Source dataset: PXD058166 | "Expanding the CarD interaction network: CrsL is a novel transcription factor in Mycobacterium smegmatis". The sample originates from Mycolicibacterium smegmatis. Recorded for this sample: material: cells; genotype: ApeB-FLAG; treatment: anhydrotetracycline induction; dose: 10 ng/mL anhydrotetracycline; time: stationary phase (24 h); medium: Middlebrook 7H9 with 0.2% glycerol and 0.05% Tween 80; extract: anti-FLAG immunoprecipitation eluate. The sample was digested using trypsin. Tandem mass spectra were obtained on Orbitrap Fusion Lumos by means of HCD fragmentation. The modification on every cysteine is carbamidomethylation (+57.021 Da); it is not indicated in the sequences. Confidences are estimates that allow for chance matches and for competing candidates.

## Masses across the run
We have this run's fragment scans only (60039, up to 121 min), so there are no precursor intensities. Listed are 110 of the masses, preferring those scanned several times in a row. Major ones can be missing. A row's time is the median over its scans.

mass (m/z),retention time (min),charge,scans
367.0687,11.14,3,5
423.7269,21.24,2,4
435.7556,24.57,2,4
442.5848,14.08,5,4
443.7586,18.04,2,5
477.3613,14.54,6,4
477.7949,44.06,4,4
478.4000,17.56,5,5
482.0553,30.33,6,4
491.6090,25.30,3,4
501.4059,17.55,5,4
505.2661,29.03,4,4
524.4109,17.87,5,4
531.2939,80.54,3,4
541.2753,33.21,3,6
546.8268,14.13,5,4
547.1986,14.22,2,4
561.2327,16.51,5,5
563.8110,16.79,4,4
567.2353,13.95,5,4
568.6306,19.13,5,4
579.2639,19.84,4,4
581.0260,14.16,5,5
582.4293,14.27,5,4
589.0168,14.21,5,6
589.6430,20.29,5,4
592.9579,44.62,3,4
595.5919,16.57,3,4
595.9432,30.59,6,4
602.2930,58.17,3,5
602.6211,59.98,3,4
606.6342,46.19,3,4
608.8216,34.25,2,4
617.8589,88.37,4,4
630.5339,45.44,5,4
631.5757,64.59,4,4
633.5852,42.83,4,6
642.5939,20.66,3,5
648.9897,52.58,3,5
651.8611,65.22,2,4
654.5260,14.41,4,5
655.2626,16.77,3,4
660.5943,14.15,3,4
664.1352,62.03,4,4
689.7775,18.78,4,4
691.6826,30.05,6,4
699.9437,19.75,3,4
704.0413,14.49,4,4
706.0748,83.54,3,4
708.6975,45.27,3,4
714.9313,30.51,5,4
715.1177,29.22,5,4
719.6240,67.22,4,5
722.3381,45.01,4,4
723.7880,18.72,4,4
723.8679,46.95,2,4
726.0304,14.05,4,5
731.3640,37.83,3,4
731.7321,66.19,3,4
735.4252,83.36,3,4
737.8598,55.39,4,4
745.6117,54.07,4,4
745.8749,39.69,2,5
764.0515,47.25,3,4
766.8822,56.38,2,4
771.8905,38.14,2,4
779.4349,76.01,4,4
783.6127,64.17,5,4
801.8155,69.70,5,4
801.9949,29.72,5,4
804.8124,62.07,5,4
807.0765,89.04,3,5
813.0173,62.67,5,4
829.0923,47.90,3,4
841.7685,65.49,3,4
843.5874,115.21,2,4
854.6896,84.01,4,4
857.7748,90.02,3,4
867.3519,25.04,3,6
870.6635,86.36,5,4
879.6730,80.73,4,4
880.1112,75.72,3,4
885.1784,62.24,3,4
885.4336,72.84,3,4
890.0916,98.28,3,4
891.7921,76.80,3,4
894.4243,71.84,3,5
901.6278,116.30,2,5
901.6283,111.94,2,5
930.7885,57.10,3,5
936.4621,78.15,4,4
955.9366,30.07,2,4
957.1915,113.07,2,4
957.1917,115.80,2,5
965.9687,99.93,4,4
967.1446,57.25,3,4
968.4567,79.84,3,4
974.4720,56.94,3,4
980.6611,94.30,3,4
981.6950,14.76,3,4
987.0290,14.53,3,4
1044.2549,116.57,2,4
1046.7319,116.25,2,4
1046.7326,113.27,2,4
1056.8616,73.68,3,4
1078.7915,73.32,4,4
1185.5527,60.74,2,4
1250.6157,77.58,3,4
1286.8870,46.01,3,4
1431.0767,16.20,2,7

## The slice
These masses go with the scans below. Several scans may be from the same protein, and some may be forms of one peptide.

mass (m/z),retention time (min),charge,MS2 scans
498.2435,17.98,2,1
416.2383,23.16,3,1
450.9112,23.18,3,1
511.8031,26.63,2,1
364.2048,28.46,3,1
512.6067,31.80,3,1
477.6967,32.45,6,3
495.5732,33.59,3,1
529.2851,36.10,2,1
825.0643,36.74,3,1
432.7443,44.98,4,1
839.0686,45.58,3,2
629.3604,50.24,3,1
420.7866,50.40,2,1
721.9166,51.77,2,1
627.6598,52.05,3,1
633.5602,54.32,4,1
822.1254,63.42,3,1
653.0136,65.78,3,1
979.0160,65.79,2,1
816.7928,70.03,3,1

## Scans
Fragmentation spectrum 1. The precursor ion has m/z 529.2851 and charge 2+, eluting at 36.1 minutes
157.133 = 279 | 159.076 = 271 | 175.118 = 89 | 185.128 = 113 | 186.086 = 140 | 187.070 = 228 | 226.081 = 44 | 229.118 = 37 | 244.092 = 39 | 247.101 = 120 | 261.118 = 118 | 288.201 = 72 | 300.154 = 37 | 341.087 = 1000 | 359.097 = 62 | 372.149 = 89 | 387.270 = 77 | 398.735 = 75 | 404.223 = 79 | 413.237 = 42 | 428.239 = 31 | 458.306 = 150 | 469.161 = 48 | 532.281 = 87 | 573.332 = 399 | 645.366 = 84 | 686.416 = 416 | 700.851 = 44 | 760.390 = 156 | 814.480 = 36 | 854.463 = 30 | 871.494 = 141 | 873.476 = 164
Assigned peaks: 175.118 y1 | 288.201 y2 | 387.270 y3 | 458.306 y4 | 573.332 y5 | 686.416 y6 | 814.480 y7 | 871.494 y8 | 187.070 b2 | 244.092 b3 | 372.149 b4 | 398.735 y7-H2O(2+) | 854.463 y8-NH3 | 226.081 b3-H2O | 159.076 a2 | 186.086 int GQ | 229.118 int LD | 300.154 int LDA
Rank 1: DAGQLDAVIR
Certainty: 99%
Protein: Carbon starvation protein CstA (cstA, I7FIQ9)

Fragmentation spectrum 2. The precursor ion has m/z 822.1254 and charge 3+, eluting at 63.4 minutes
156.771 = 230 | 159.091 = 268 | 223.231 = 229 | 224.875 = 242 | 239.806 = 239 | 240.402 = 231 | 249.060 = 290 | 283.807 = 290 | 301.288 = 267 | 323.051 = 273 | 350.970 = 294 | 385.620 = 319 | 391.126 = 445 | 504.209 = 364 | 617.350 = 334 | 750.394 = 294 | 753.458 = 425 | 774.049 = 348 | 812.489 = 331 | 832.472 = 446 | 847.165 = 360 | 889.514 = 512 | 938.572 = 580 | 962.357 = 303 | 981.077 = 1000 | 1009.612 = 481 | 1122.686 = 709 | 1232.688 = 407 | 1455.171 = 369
Assigned peaks: 753.458 y7 | 938.572 y9 | 1009.612 y10 | 1122.686 y11 | 832.472 y17(2+) | 981.077 y20(2+) | 391.126 b4 | 504.209 b5
Rank 1: DAM(+15.99)GILAIDNAAAVLAGKPALTPVR
Certainty: 90%
Protein: D-isomer specific 2-hydroxyacid dehydrogenase NAD-binding protein (MSMEI_2469, I7G083)

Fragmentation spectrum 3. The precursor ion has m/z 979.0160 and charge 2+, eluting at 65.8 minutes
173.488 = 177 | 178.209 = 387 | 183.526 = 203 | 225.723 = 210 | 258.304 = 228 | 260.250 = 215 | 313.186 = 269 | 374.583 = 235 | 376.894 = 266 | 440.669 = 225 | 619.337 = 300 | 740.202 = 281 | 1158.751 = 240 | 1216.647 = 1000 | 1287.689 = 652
Assigned peaks: 619.337 y5 | 1216.647 y12 | 1287.689 y13 | 313.186 int AGLA
Rank 1: ADLEAGLAGADAAVITLTER
Certainty: 60%
Other possibilities: something unlisted, probability 40%
Protein: D-isomer specific 2-hydroxyacid dehydrogenase NAD-binding protein (MSMEI_2469, I7G083), if the peptide is right

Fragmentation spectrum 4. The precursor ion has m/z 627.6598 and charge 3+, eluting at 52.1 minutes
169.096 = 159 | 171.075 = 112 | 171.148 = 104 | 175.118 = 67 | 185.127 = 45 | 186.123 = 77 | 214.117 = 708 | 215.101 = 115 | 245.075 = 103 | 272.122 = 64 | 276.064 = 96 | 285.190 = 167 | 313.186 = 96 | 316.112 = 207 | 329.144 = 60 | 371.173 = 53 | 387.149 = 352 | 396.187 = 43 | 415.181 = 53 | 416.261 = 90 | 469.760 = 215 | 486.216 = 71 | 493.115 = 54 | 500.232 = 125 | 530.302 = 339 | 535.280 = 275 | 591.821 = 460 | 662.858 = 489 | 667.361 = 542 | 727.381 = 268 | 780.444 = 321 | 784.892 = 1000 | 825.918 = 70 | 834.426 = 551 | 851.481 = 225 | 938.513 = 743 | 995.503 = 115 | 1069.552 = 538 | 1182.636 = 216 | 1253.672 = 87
Assigned peaks: 175.118 y1 | 416.261 y4 | 530.302 y5 | 667.361 y6 | 780.444 y7 | 851.481 y8 | 938.513 y9 | 469.760 y9(2+) | 1069.552 y10 | 535.280 y10(2+) | 1182.636 y11 | 591.821 y11(2+) | 1253.672 y12 | 662.858 y13(2+) | 727.381 y14(2+) | 784.892 y15(2+) | 834.426 y16(2+) | 214.117 b3 | 313.186 b4 | 825.918 y16-NH3(2+) | 186.123 a3 | 285.190 a4 | 185.127 int AL | 215.101 int VD | 245.075 int DE | 272.122 int EAA | 316.112 int DEA | 387.149 int DEAA | 415.181 int VDEA
Rank 1: GGVVDEAALMSALHNGALR
Certainty: 99%
Protein: D-isomer specific 2-hydroxyacid dehydrogenase NAD-binding protein (MSMEI_2469, I7G083)

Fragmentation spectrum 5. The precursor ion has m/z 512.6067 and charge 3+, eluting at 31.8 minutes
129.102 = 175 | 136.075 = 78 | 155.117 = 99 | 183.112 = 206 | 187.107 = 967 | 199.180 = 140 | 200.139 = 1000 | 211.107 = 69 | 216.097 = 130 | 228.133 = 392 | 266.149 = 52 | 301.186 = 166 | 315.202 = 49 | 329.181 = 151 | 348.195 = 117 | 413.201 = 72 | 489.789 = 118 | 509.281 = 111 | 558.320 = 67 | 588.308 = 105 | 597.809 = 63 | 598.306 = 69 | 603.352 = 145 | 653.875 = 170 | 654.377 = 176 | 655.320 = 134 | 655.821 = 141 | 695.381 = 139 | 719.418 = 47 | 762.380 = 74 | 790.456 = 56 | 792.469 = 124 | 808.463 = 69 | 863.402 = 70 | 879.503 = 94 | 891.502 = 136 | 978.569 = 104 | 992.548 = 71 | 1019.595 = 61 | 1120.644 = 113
Assigned peaks: 588.308 y6 | 597.809 y11(2+) | 655.320 y12(2+) | 199.180 a2 | 136.075 Imm-Y | 598.306 y11(2+)+i | 655.821 y12(2+)+i
Rank 1: LLDYLDKSPTGSAR
Certainty: 60%
Other possibilities: something unlisted, probability 40%
Protein: Transcriptional regulator, MarR family protein (MSMEG_6361, A0R5Y7), if the peptide is right
Probable second peptide in the scan: NLTGGIVALHAATKPA [z=3] - 187.107 y2 | 228.133 b2 | 315.202 y3 | 329.181 b3 | 558.320 y6 | 695.381 y7 | 808.463 y8 | 879.503 y9 | 978.569 y10

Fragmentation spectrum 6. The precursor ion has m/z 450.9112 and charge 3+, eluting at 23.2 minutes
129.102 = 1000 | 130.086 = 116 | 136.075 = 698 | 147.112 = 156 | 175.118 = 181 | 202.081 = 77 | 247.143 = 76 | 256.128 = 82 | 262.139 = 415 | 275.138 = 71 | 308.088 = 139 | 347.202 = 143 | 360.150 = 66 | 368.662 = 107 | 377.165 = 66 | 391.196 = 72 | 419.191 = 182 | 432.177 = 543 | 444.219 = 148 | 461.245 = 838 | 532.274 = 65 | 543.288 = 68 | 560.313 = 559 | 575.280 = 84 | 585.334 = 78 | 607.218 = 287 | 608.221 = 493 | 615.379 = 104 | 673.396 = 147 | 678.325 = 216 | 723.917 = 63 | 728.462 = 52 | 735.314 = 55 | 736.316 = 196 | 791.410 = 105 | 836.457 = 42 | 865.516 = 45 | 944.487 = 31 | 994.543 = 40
Assigned peaks: 175.118 y1 | 347.202 y3 | 461.245 y4 | 560.313 y5 | 673.396 y6 | 836.457 y7 | 678.325 b6 | 791.410 b7 | 543.288 y5-NH3 | 256.128 int PSA | 419.191 int PSAY | 532.274 int PSAYL | 136.075 Imm-Y
Rank 1: MKPSAYLVNTAR
Certainty: 99%
Protein: D-isomer specific 2-hydroxyacid dehydrogenase NAD-binding protein (MSMEI_2469, I7G083)

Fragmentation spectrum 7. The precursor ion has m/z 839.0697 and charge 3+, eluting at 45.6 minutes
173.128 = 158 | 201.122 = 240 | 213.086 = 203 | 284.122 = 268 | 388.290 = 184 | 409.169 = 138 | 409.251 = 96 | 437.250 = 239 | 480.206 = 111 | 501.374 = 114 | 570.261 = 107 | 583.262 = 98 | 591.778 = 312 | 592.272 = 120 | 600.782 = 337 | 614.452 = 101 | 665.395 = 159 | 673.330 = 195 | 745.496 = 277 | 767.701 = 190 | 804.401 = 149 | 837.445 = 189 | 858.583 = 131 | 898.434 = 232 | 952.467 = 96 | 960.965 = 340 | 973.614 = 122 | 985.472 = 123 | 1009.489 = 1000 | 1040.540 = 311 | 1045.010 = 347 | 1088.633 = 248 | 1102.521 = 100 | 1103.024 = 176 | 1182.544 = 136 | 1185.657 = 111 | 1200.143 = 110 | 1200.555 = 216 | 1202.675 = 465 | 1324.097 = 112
Assigned peaks: 665.395 y5 | 837.445 y7 | 952.467 y8 | 804.401 y13(2+) | 960.965 y16(2+) | 1009.489 y17(2+) | 1045.010 y18(2+) | 1102.521 y19(2+) | 767.701 y20(3+) | 409.169 b4-H2O | 480.206 b5-H2O | 284.122 int PDA | 1103.024 y19(2+)+i
Rank 1: (+42.01)-ATPDAPPTDRIEEQDGDITYIR
Certainty: 90%
Protein: Carbon starvation protein CstA (cstA, I7FIQ9)
Probable second peptide in the scan: SIVHPSYNSNTLNNDIMLIKLK [z=3] - 201.122 b2 | 388.290 y3 | 437.250 b4 | 501.374 y4 | 745.496 y6 | 858.583 y7 | 898.434 b8 | 973.614 y8 | 985.472 b9 | 1200.555 b11

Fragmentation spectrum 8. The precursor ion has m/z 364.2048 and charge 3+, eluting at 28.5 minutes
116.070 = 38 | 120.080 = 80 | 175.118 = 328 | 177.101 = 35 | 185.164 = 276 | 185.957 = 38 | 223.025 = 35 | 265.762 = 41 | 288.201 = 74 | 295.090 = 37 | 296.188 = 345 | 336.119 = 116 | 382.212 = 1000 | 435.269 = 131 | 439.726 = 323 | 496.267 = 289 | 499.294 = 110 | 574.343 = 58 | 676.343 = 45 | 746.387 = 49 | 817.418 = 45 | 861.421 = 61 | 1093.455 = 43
Assigned peaks: 175.118 y1 | 288.201 y2 | 435.269 y3 | 296.188 y4(2+) | 382.212 y6(2+) | 439.726 y7(2+) | 496.267 y8(2+) | 574.343 y4-NH3 | 746.387 y6-NH3 | 861.421 y7-NH3 | 185.164 a2 | 120.080 Imm-F
Rank 1: VLDGDRFLR
Certainty: 99%
Protein: D-isomer specific 2-hydroxyacid dehydrogenase NAD-binding protein (MSMEI_2469, I7G083)

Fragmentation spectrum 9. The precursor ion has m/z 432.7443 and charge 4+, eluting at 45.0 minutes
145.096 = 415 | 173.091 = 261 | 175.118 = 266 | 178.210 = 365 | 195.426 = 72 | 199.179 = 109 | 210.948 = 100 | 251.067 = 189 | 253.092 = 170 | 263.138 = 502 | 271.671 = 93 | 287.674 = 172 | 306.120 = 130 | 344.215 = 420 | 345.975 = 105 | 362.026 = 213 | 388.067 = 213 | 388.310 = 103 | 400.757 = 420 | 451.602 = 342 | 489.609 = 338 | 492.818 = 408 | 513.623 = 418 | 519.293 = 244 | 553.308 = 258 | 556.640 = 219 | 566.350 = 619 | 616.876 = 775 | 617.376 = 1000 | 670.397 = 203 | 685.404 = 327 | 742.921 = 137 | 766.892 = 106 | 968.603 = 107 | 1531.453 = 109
Assigned peaks: 175.118 y1 | 287.674 y5(2+) | 344.215 y6(2+) | 400.757 y7(2+) | 492.818 y9(2+) | 566.350 y10(2+) | 616.876 y11(2+) | 685.404 y12(2+) | 742.921 y13(2+) | 519.293 y14(3+) | 173.091 b2 | 670.397 y6-NH3 | 145.096 a2 | 253.092 int DH | 617.376 y11(2+)+i
Rank 1: ATADHTFALILAATRR
Certainty: 99%
Protein: D-isomer specific 2-hydroxyacid dehydrogenase NAD-binding protein (MSMEI_2469, I7G083)

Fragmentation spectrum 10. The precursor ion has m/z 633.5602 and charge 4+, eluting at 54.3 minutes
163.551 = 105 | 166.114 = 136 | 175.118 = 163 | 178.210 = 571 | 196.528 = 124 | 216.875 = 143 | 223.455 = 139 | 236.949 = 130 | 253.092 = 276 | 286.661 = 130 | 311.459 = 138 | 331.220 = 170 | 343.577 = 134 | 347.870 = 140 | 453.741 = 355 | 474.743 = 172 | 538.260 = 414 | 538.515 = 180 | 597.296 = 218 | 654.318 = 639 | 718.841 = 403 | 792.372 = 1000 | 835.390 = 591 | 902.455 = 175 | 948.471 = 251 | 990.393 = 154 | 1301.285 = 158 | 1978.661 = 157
Assigned peaks: 175.118 y1 | 331.220 y2 | 166.114 y2(2+) | 453.741 y7(2+) | 597.296 y10(2+) | 654.318 y11(2+) | 718.841 y12(2+) | 792.372 y13(2+) | 253.092 b2 | 538.260 b5 | 835.390 b8 | 948.471 b9 | 474.743 b9(2+)
Rank 1: DHIATPAELFENATDYVPTDRR
Certainty: 90%
Protein: Carbon starvation protein CstA (cstA, I7FIQ9)

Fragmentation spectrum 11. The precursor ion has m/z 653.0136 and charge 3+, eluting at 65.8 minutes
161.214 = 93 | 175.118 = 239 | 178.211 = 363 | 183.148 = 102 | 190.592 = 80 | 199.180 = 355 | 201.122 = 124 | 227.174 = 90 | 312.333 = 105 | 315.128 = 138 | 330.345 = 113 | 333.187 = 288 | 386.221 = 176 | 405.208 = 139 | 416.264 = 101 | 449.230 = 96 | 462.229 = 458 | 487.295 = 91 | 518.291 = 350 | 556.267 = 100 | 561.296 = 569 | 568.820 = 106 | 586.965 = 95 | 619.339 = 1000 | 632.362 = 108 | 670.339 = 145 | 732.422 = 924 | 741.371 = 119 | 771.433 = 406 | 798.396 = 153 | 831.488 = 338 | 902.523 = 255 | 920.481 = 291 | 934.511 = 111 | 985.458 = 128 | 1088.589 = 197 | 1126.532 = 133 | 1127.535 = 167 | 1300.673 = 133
Assigned peaks: 175.118 y1 | 405.208 y3 | 518.291 y4 | 619.339 y5 | 732.422 y6 | 831.488 y7 | 902.523 y8 | 1088.589 y10 | 670.339 b7 | 741.371 b8 | 798.396 b9 | 1126.532 b13 | 315.128 int AGAD | 1127.535 b13+i
Rank 1: ADLEAGLAGADAAVITLTER
Certainty: 99%
Protein: D-isomer specific 2-hydroxyacid dehydrogenase NAD-binding protein (MSMEI_2469, I7G083)

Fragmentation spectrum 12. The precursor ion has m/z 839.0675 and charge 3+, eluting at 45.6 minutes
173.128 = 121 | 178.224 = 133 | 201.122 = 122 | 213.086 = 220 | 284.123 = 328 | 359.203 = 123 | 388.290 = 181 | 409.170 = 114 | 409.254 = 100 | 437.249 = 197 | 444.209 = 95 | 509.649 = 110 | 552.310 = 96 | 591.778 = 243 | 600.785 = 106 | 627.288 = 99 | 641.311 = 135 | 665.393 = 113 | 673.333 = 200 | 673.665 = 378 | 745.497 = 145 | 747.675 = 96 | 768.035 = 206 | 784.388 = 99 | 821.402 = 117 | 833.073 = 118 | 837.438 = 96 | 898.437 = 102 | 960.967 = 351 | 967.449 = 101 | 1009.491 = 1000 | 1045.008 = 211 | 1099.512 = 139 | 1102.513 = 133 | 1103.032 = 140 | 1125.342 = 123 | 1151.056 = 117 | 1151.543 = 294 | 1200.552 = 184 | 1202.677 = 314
The same precursor as scan 7 and at about the same time. The peaks in common include scan 7's y5, y7, y16(2+), y17(2+), y18(2+) and y19(2+).
Assigned peaks: 552.310 y4 | 665.393 y5 | 837.438 y7 | 960.967 y16(2+) | 1009.491 y17(2+) | 1045.008 y18(2+) | 1102.513 y19(2+) | 1151.056 y20(2+) | 409.170 b4-H2O | 833.073 precursor-H2O(3+) | 284.123 int PDA
Rank 1: (+42.01)-ATPDAPPTDRIEEQDGDITYIR
Certainty: 90%
Protein: Carbon starvation protein CstA (cstA, I7FIQ9)
Probable second peptide in the scan: SIVHPSYNSNTLNNDIMLIKLK [z=3] - 201.122 b2 | 388.290 y3 | 437.249 b4 | 745.497 y6 | 784.388 b7 | 898.437 b8 | 1099.512 b10 | 1200.552 b11

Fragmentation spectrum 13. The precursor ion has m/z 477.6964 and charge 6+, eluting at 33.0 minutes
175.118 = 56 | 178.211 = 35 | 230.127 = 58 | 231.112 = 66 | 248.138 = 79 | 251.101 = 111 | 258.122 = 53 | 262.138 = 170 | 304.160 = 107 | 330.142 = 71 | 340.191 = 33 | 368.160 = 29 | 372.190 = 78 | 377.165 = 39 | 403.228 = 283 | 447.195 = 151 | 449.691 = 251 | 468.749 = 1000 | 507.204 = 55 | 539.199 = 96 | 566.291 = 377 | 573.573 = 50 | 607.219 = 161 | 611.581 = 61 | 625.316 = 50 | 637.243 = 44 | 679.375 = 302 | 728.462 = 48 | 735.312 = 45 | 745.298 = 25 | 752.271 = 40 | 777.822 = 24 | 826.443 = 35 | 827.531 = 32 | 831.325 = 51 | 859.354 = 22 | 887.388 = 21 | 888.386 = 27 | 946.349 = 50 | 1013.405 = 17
Assigned peaks: -
Rank 1: no peptide assigned

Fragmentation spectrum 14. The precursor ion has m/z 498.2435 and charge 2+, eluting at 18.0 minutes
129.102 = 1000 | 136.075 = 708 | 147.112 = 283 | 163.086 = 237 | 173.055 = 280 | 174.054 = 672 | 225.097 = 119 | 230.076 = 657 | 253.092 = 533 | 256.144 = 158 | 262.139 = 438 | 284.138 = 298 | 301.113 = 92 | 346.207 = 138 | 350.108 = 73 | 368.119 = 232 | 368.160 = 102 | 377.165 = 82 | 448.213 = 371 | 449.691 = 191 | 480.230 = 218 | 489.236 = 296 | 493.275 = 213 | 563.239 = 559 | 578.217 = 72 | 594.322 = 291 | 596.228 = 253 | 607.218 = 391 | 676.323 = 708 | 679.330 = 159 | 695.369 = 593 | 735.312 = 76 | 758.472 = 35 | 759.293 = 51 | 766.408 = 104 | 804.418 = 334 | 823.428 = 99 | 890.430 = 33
Assigned peaks: 147.112 y1 | 346.207 y4 | 493.275 y5 | 594.322 y6 | 695.369 y7 | 766.408 y8 | 823.428 y9 | 173.055 b2 | 230.076 b3 | 301.113 b4 | 129.102 y1-H2O | 489.236 precursor-H2O(2+)
Rank 1: DGGATTFGAAK
Certainty: 99%
Protein: Carbon starvation protein CstA (cstA, I7FIQ9)

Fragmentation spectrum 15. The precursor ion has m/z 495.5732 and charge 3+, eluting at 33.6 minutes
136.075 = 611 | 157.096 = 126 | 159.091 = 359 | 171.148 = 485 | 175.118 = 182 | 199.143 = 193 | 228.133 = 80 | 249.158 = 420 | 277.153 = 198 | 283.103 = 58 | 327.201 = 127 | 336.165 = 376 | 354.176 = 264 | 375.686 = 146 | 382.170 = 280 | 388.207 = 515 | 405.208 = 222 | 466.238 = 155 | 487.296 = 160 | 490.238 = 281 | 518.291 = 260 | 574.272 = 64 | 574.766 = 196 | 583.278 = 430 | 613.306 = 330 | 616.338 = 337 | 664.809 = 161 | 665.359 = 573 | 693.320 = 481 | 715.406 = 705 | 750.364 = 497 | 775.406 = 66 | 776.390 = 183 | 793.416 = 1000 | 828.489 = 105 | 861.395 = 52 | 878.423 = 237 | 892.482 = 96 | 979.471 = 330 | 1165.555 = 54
Assigned peaks: 175.118 y1 | 466.238 y3 | 613.306 y4 | 750.364 y5 | 375.686 y5(2+) | 878.423 y6 | 979.471 y7 | 490.238 y7(2+) | 1165.555 y8 | 583.278 y8(2+) | 664.809 y9(2+) | 693.320 y10(2+) | 157.096 b2 | 574.272 b9(2+) | 861.395 y6-NH3 | 574.766 y8-NH3(2+) | 136.075 Imm-Y | 159.091 Imm-W
Rank 1: VGYWTQHFQYR
Certainty: 99%
Protein: Carbon starvation protein CstA (cstA, I7FIQ9)
Probable second peptide in the scan: VVQFLTER [z=2] - 199.143 b2 | 327.201 b3 | 405.208 y3 | 518.291 y4 | 665.359 y5 | 793.416 y6 | 892.482 y7

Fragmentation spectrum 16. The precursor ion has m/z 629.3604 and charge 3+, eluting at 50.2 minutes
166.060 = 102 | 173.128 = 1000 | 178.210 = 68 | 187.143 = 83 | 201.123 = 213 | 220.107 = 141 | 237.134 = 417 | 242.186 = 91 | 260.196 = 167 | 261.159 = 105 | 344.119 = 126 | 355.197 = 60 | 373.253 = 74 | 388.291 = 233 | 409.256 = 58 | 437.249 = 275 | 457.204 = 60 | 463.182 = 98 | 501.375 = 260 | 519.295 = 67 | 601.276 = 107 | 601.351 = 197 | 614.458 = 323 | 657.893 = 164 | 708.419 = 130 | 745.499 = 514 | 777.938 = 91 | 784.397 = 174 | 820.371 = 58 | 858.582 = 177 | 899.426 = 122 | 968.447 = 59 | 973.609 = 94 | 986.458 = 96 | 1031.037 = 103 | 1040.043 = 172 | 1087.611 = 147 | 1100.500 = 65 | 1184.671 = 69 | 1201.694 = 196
Assigned peaks: 1087.611 y10 | 777.938 y15(2+) | 261.159 b2
Rank 1: IFAPSGLIPTAVEKEVSK
Certainty: 50%
Other possibilities: something unlisted, probability 50%
Protein: Carbon starvation protein CstA (cstA, I7FIQ9), if the peptide is right
Probable second peptide in the scan: SIVHPSYNSNTLNNDIMLIKLK [z=4] - 201.123 b2 | 260.196 y2 | 388.291 y3 | 437.249 b4 | 501.375 y4 | 614.458 y5 | 745.499 y6 | 784.397 b7 | 858.582 y7 | 973.609 y8 | 1201.694 y10

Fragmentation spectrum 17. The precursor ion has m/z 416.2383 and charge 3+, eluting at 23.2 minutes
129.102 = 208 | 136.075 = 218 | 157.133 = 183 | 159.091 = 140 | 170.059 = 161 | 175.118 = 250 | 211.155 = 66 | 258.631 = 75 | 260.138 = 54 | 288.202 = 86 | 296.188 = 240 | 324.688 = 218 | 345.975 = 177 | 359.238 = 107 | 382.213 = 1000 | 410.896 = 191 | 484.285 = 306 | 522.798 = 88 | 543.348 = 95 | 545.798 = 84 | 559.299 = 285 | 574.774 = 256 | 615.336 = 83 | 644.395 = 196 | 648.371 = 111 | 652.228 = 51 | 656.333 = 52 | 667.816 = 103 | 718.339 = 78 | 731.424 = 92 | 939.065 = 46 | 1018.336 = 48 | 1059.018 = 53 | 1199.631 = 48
Relative to scan 8, the neutral mass is about 156.10 Da heavier. Recurring here: that scan's y1, y2, y4(2+) and y6(2+).
Assigned peaks: 175.118 y1 | 288.202 y2 | 296.188 y4(2+) | 382.213 y6(2+) | 545.798 y9(2+) | 484.285 b4 | 656.333 b6
Rank 1: RVLDGDRFLR
Certainty: 99%
Protein: D-isomer specific 2-hydroxyacid dehydrogenase NAD-binding protein (MSMEI_2469, I7G083)

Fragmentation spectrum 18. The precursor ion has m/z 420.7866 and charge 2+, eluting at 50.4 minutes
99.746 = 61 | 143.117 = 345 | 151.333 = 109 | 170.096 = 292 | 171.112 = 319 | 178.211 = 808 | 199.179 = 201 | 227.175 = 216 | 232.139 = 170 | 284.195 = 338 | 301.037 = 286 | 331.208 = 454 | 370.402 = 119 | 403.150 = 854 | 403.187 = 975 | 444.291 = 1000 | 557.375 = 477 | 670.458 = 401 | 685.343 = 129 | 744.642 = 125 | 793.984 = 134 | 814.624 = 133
Assigned peaks: 232.139 y2 | 331.208 y3 | 444.291 y4 | 557.375 y5 | 670.458 y6 | 171.112 b2 | 284.195 b3 | 143.117 a2 | 199.179 int LL-CO | 227.175 int LL
Rank 1: GLLLLVGR
Certainty: 95%
Protein: Small ribosomal subunit protein uS15 (rpsO, A0QVQ3)

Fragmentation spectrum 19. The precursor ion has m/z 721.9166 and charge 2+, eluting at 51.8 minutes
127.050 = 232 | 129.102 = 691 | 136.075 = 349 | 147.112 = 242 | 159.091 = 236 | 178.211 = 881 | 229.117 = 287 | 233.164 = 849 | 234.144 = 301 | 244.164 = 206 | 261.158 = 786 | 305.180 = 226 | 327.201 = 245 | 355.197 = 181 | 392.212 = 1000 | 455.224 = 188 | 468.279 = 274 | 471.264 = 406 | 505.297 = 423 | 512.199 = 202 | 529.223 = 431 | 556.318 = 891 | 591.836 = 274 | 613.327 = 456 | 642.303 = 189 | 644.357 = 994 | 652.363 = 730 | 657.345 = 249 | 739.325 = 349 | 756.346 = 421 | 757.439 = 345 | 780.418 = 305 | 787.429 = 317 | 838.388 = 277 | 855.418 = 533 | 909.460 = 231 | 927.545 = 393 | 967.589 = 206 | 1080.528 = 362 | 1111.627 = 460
Assigned peaks: 147.112 y1 | 644.357 y6 | 757.439 y7 | 927.545 y9 | 1111.627 y11 | 556.318 y11(2+) | 591.836 y12(2+) | 261.158 b2 | 129.102 y1-H2O | 233.164 a2 | 355.197 int PSGL | 468.279 int PSGLI
Rank 1: IFAPSGLIPTAVEK
Certainty: 90%
Protein: Carbon starvation protein CstA (cstA, I7FIQ9)
Probable second peptide in the scan: LGEDNINVVEGNEQFISASK [z=3] - 234.144 y2 | 305.180 y3 | 392.212 y4 | 505.297 y5 | 529.223 b5 | 642.303 b6 | 652.363 y6 | 756.346 b7 | 780.418 y7 | 855.418 b8 | 909.460 y8 | 1080.528 y10

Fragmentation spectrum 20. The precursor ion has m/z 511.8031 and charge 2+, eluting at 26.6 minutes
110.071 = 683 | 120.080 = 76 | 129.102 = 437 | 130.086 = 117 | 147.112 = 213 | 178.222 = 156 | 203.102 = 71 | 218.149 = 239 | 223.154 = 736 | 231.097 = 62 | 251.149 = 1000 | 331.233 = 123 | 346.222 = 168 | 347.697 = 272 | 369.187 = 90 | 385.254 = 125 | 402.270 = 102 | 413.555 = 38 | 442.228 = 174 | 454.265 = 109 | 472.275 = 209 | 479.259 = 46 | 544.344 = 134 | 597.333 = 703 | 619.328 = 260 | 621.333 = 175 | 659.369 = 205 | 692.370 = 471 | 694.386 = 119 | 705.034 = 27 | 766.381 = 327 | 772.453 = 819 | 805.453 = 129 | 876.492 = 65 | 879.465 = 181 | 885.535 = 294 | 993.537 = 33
Assigned peaks: 147.112 y1 | 218.149 y2 | 331.233 y3 | 402.270 y4 | 544.344 y6 | 659.369 y7 | 772.453 y8 | 885.535 y9 | 251.149 b2 | 479.259 b4 | 621.333 b6 | 692.370 b7 | 805.453 b8 | 876.492 b9 | 129.102 y1-H2O | 130.086 y1-NH3 | 346.222 b3-H2O | 223.154 a2 | 110.071 Imm-H
Rank 1: HLIDAAALAK
Certainty: 99%
Protein: D-isomer specific 2-hydroxyacid dehydrogenase NAD-binding protein (MSMEI_2469, I7G083)
Probable second peptide in the scan: TEKLPAQRPTDLPPDRPI [z=4] - 231.097 b2 | 385.254 y3 | 472.275 b4 | 597.333 y5 | 694.386 y6

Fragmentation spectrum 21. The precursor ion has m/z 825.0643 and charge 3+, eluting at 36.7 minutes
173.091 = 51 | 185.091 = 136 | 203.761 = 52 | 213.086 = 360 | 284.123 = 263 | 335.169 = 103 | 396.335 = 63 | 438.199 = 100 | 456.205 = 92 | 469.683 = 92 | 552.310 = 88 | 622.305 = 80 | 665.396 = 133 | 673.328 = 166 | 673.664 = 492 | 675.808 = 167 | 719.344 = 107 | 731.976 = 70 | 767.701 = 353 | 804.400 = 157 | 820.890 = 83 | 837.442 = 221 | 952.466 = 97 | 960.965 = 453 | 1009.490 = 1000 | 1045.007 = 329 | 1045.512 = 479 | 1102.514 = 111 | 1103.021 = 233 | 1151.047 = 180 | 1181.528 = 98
Relative to scan 12, the neutral mass is about 42.01 Da lighter. Shared peaks include scan 12's y4, y5, y7, y16(2+), y17(2+), y18(2+), y19(2+) and y20(2+).
Assigned peaks: 552.310 y4 | 665.396 y5 | 837.442 y7 | 952.466 y8 | 804.400 y13(2+) | 960.965 y16(2+) | 1009.490 y17(2+) | 1045.007 y18(2+) | 1102.514 y19(2+) | 1151.047 y20(2+) | 767.701 y20(3+) | 173.091 b2 | 456.205 b5 | 438.199 b5-H2O | 185.091 int PD-CO | 213.086 int PD | 284.123 int PDA | 1045.512 y18(2+)+i | 1103.021 y19(2+)+i
Rank 1: ATPDAPPTDRIEEQDGDITYIR
Certainty: 90%
Protein: Carbon starvation protein CstA (cstA, I7FIQ9)

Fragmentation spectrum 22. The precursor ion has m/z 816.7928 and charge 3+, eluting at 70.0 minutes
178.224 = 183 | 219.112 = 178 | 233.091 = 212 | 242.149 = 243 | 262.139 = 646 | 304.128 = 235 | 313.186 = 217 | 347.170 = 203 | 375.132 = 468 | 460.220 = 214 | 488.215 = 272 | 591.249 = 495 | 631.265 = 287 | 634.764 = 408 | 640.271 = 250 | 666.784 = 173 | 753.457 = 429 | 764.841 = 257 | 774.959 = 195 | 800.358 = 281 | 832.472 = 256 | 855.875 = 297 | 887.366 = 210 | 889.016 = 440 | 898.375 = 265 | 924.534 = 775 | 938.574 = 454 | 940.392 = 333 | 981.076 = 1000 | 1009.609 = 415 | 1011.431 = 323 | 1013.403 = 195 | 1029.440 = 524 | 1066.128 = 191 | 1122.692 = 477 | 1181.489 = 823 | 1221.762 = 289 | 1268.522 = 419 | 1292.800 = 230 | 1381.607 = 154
Relative to scan 2, the neutral mass is about 16.00 Da lighter. Shared peaks include that scan's y7, y9, y10, y11, y17(2+) and y20(2+). Moved by the same mass: scan 2's b4 to 375.132, b5 to 488.215.
Assigned peaks: 753.457 y7 | 938.574 y9 | 1009.609 y10 | 1122.692 y11 | 1221.762 y12 | 1292.800 y13 | 774.959 y16(2+) | 832.472 y17(2+) | 889.016 y18(2+) | 924.534 y19(2+) | 981.076 y20(2+) | 1066.128 y22(2+) | 375.132 b4 | 488.215 b5 | 460.220 a5 | 242.149 int AAV | 313.186 int AAAV
Rank 1: DAMGILAIDNAAAVLAGKPALTPVR
Certainty: 99%
Protein: D-isomer specific 2-hydroxyacid dehydrogenase NAD-binding protein (MSMEI_2469, I7G083)

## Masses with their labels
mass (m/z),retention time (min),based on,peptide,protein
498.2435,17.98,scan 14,DGGATTFGAAK,cstA
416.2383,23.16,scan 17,RVLDGDRFLR,D-isomer specific 2-hydroxyacid dehydrogenase NAD-binding protein (I7G083)
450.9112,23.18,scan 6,MKPSAYLVNTAR,D-isomer specific 2-hydroxyacid dehydrogenase NAD-binding protein (I7G083)
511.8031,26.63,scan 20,HLIDAAALAK,D-isomer specific 2-hydroxyacid dehydrogenase NAD-binding protein (I7G083)
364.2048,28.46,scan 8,VLDGDRFLR,D-isomer specific 2-hydroxyacid dehydrogenase NAD-binding protein (I7G083)
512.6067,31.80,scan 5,LLDYLDKSPTGSAR (uncertain),"Transcriptional regulator, MarR family protein (A0R5Y7), if the peptide is right"
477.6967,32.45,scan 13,not assigned,-
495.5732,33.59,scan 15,VGYWTQHFQYR,cstA
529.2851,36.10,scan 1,DAGQLDAVIR,cstA
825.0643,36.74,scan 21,ATPDAPPTDRIEEQDGDITYIR,cstA
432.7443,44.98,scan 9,ATADHTFALILAATRR,D-isomer specific 2-hydroxyacid dehydrogenase NAD-binding protein (I7G083)
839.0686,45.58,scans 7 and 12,(+42.01)-ATPDAPPTDRIEEQDGDITYIR,cstA
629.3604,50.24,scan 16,IFAPSGLIPTAVEKEVSK (only a guess),"cstA, if the peptide is right"
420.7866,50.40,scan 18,GLLLLVGR,rpsO
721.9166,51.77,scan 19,IFAPSGLIPTAVEK,cstA
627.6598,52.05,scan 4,GGVVDEAALMSALHNGALR,D-isomer specific 2-hydroxyacid dehydrogenase NAD-binding protein (I7G083)
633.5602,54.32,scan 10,DHIATPAELFENATDYVPTDRR,cstA
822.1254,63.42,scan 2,DAM(+15.99)GILAIDNAAAVLAGKPALTPVR,D-isomer specific 2-hydroxyacid dehydrogenase NAD-binding protein (I7G083)
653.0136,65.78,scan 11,ADLEAGLAGADAAVITLTER,D-isomer specific 2-hydroxyacid dehydrogenase NAD-binding protein (I7G083)
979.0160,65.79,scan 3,ADLEAGLAGADAAVITLTER (uncertain),"D-isomer specific 2-hydroxyacid dehydrogenase NAD-binding protein (I7G083), if the peptide is right"
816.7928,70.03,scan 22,DAMGILAIDNAAAVLAGKPALTPVR,D-isomer specific 2-hydroxyacid dehydrogenase NAD-binding protein (I7G083)

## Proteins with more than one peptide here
- Scans 1, 7, 10, 12, 14, 15, 19 and 21: 6 peptides of Carbon starvation protein CstA (cstA, I7FIQ9). These scans cover residues 2-23, 102-123, 647-657, 661-681 and 729-742 of its 768 residues. Scan 16 may belong here too.
- Scans 2, 4, 6, 8, 9, 11, 17, 20 and 22: 8 peptides of D-isomer specific 2-hydroxyacid dehydrogenase NAD-binding protein (MSMEI_2469, I7G083). These scans cover residues 35-54, 102-126, 215-255 and 293-317 of its 317 residues. Scan 3 may belong here too.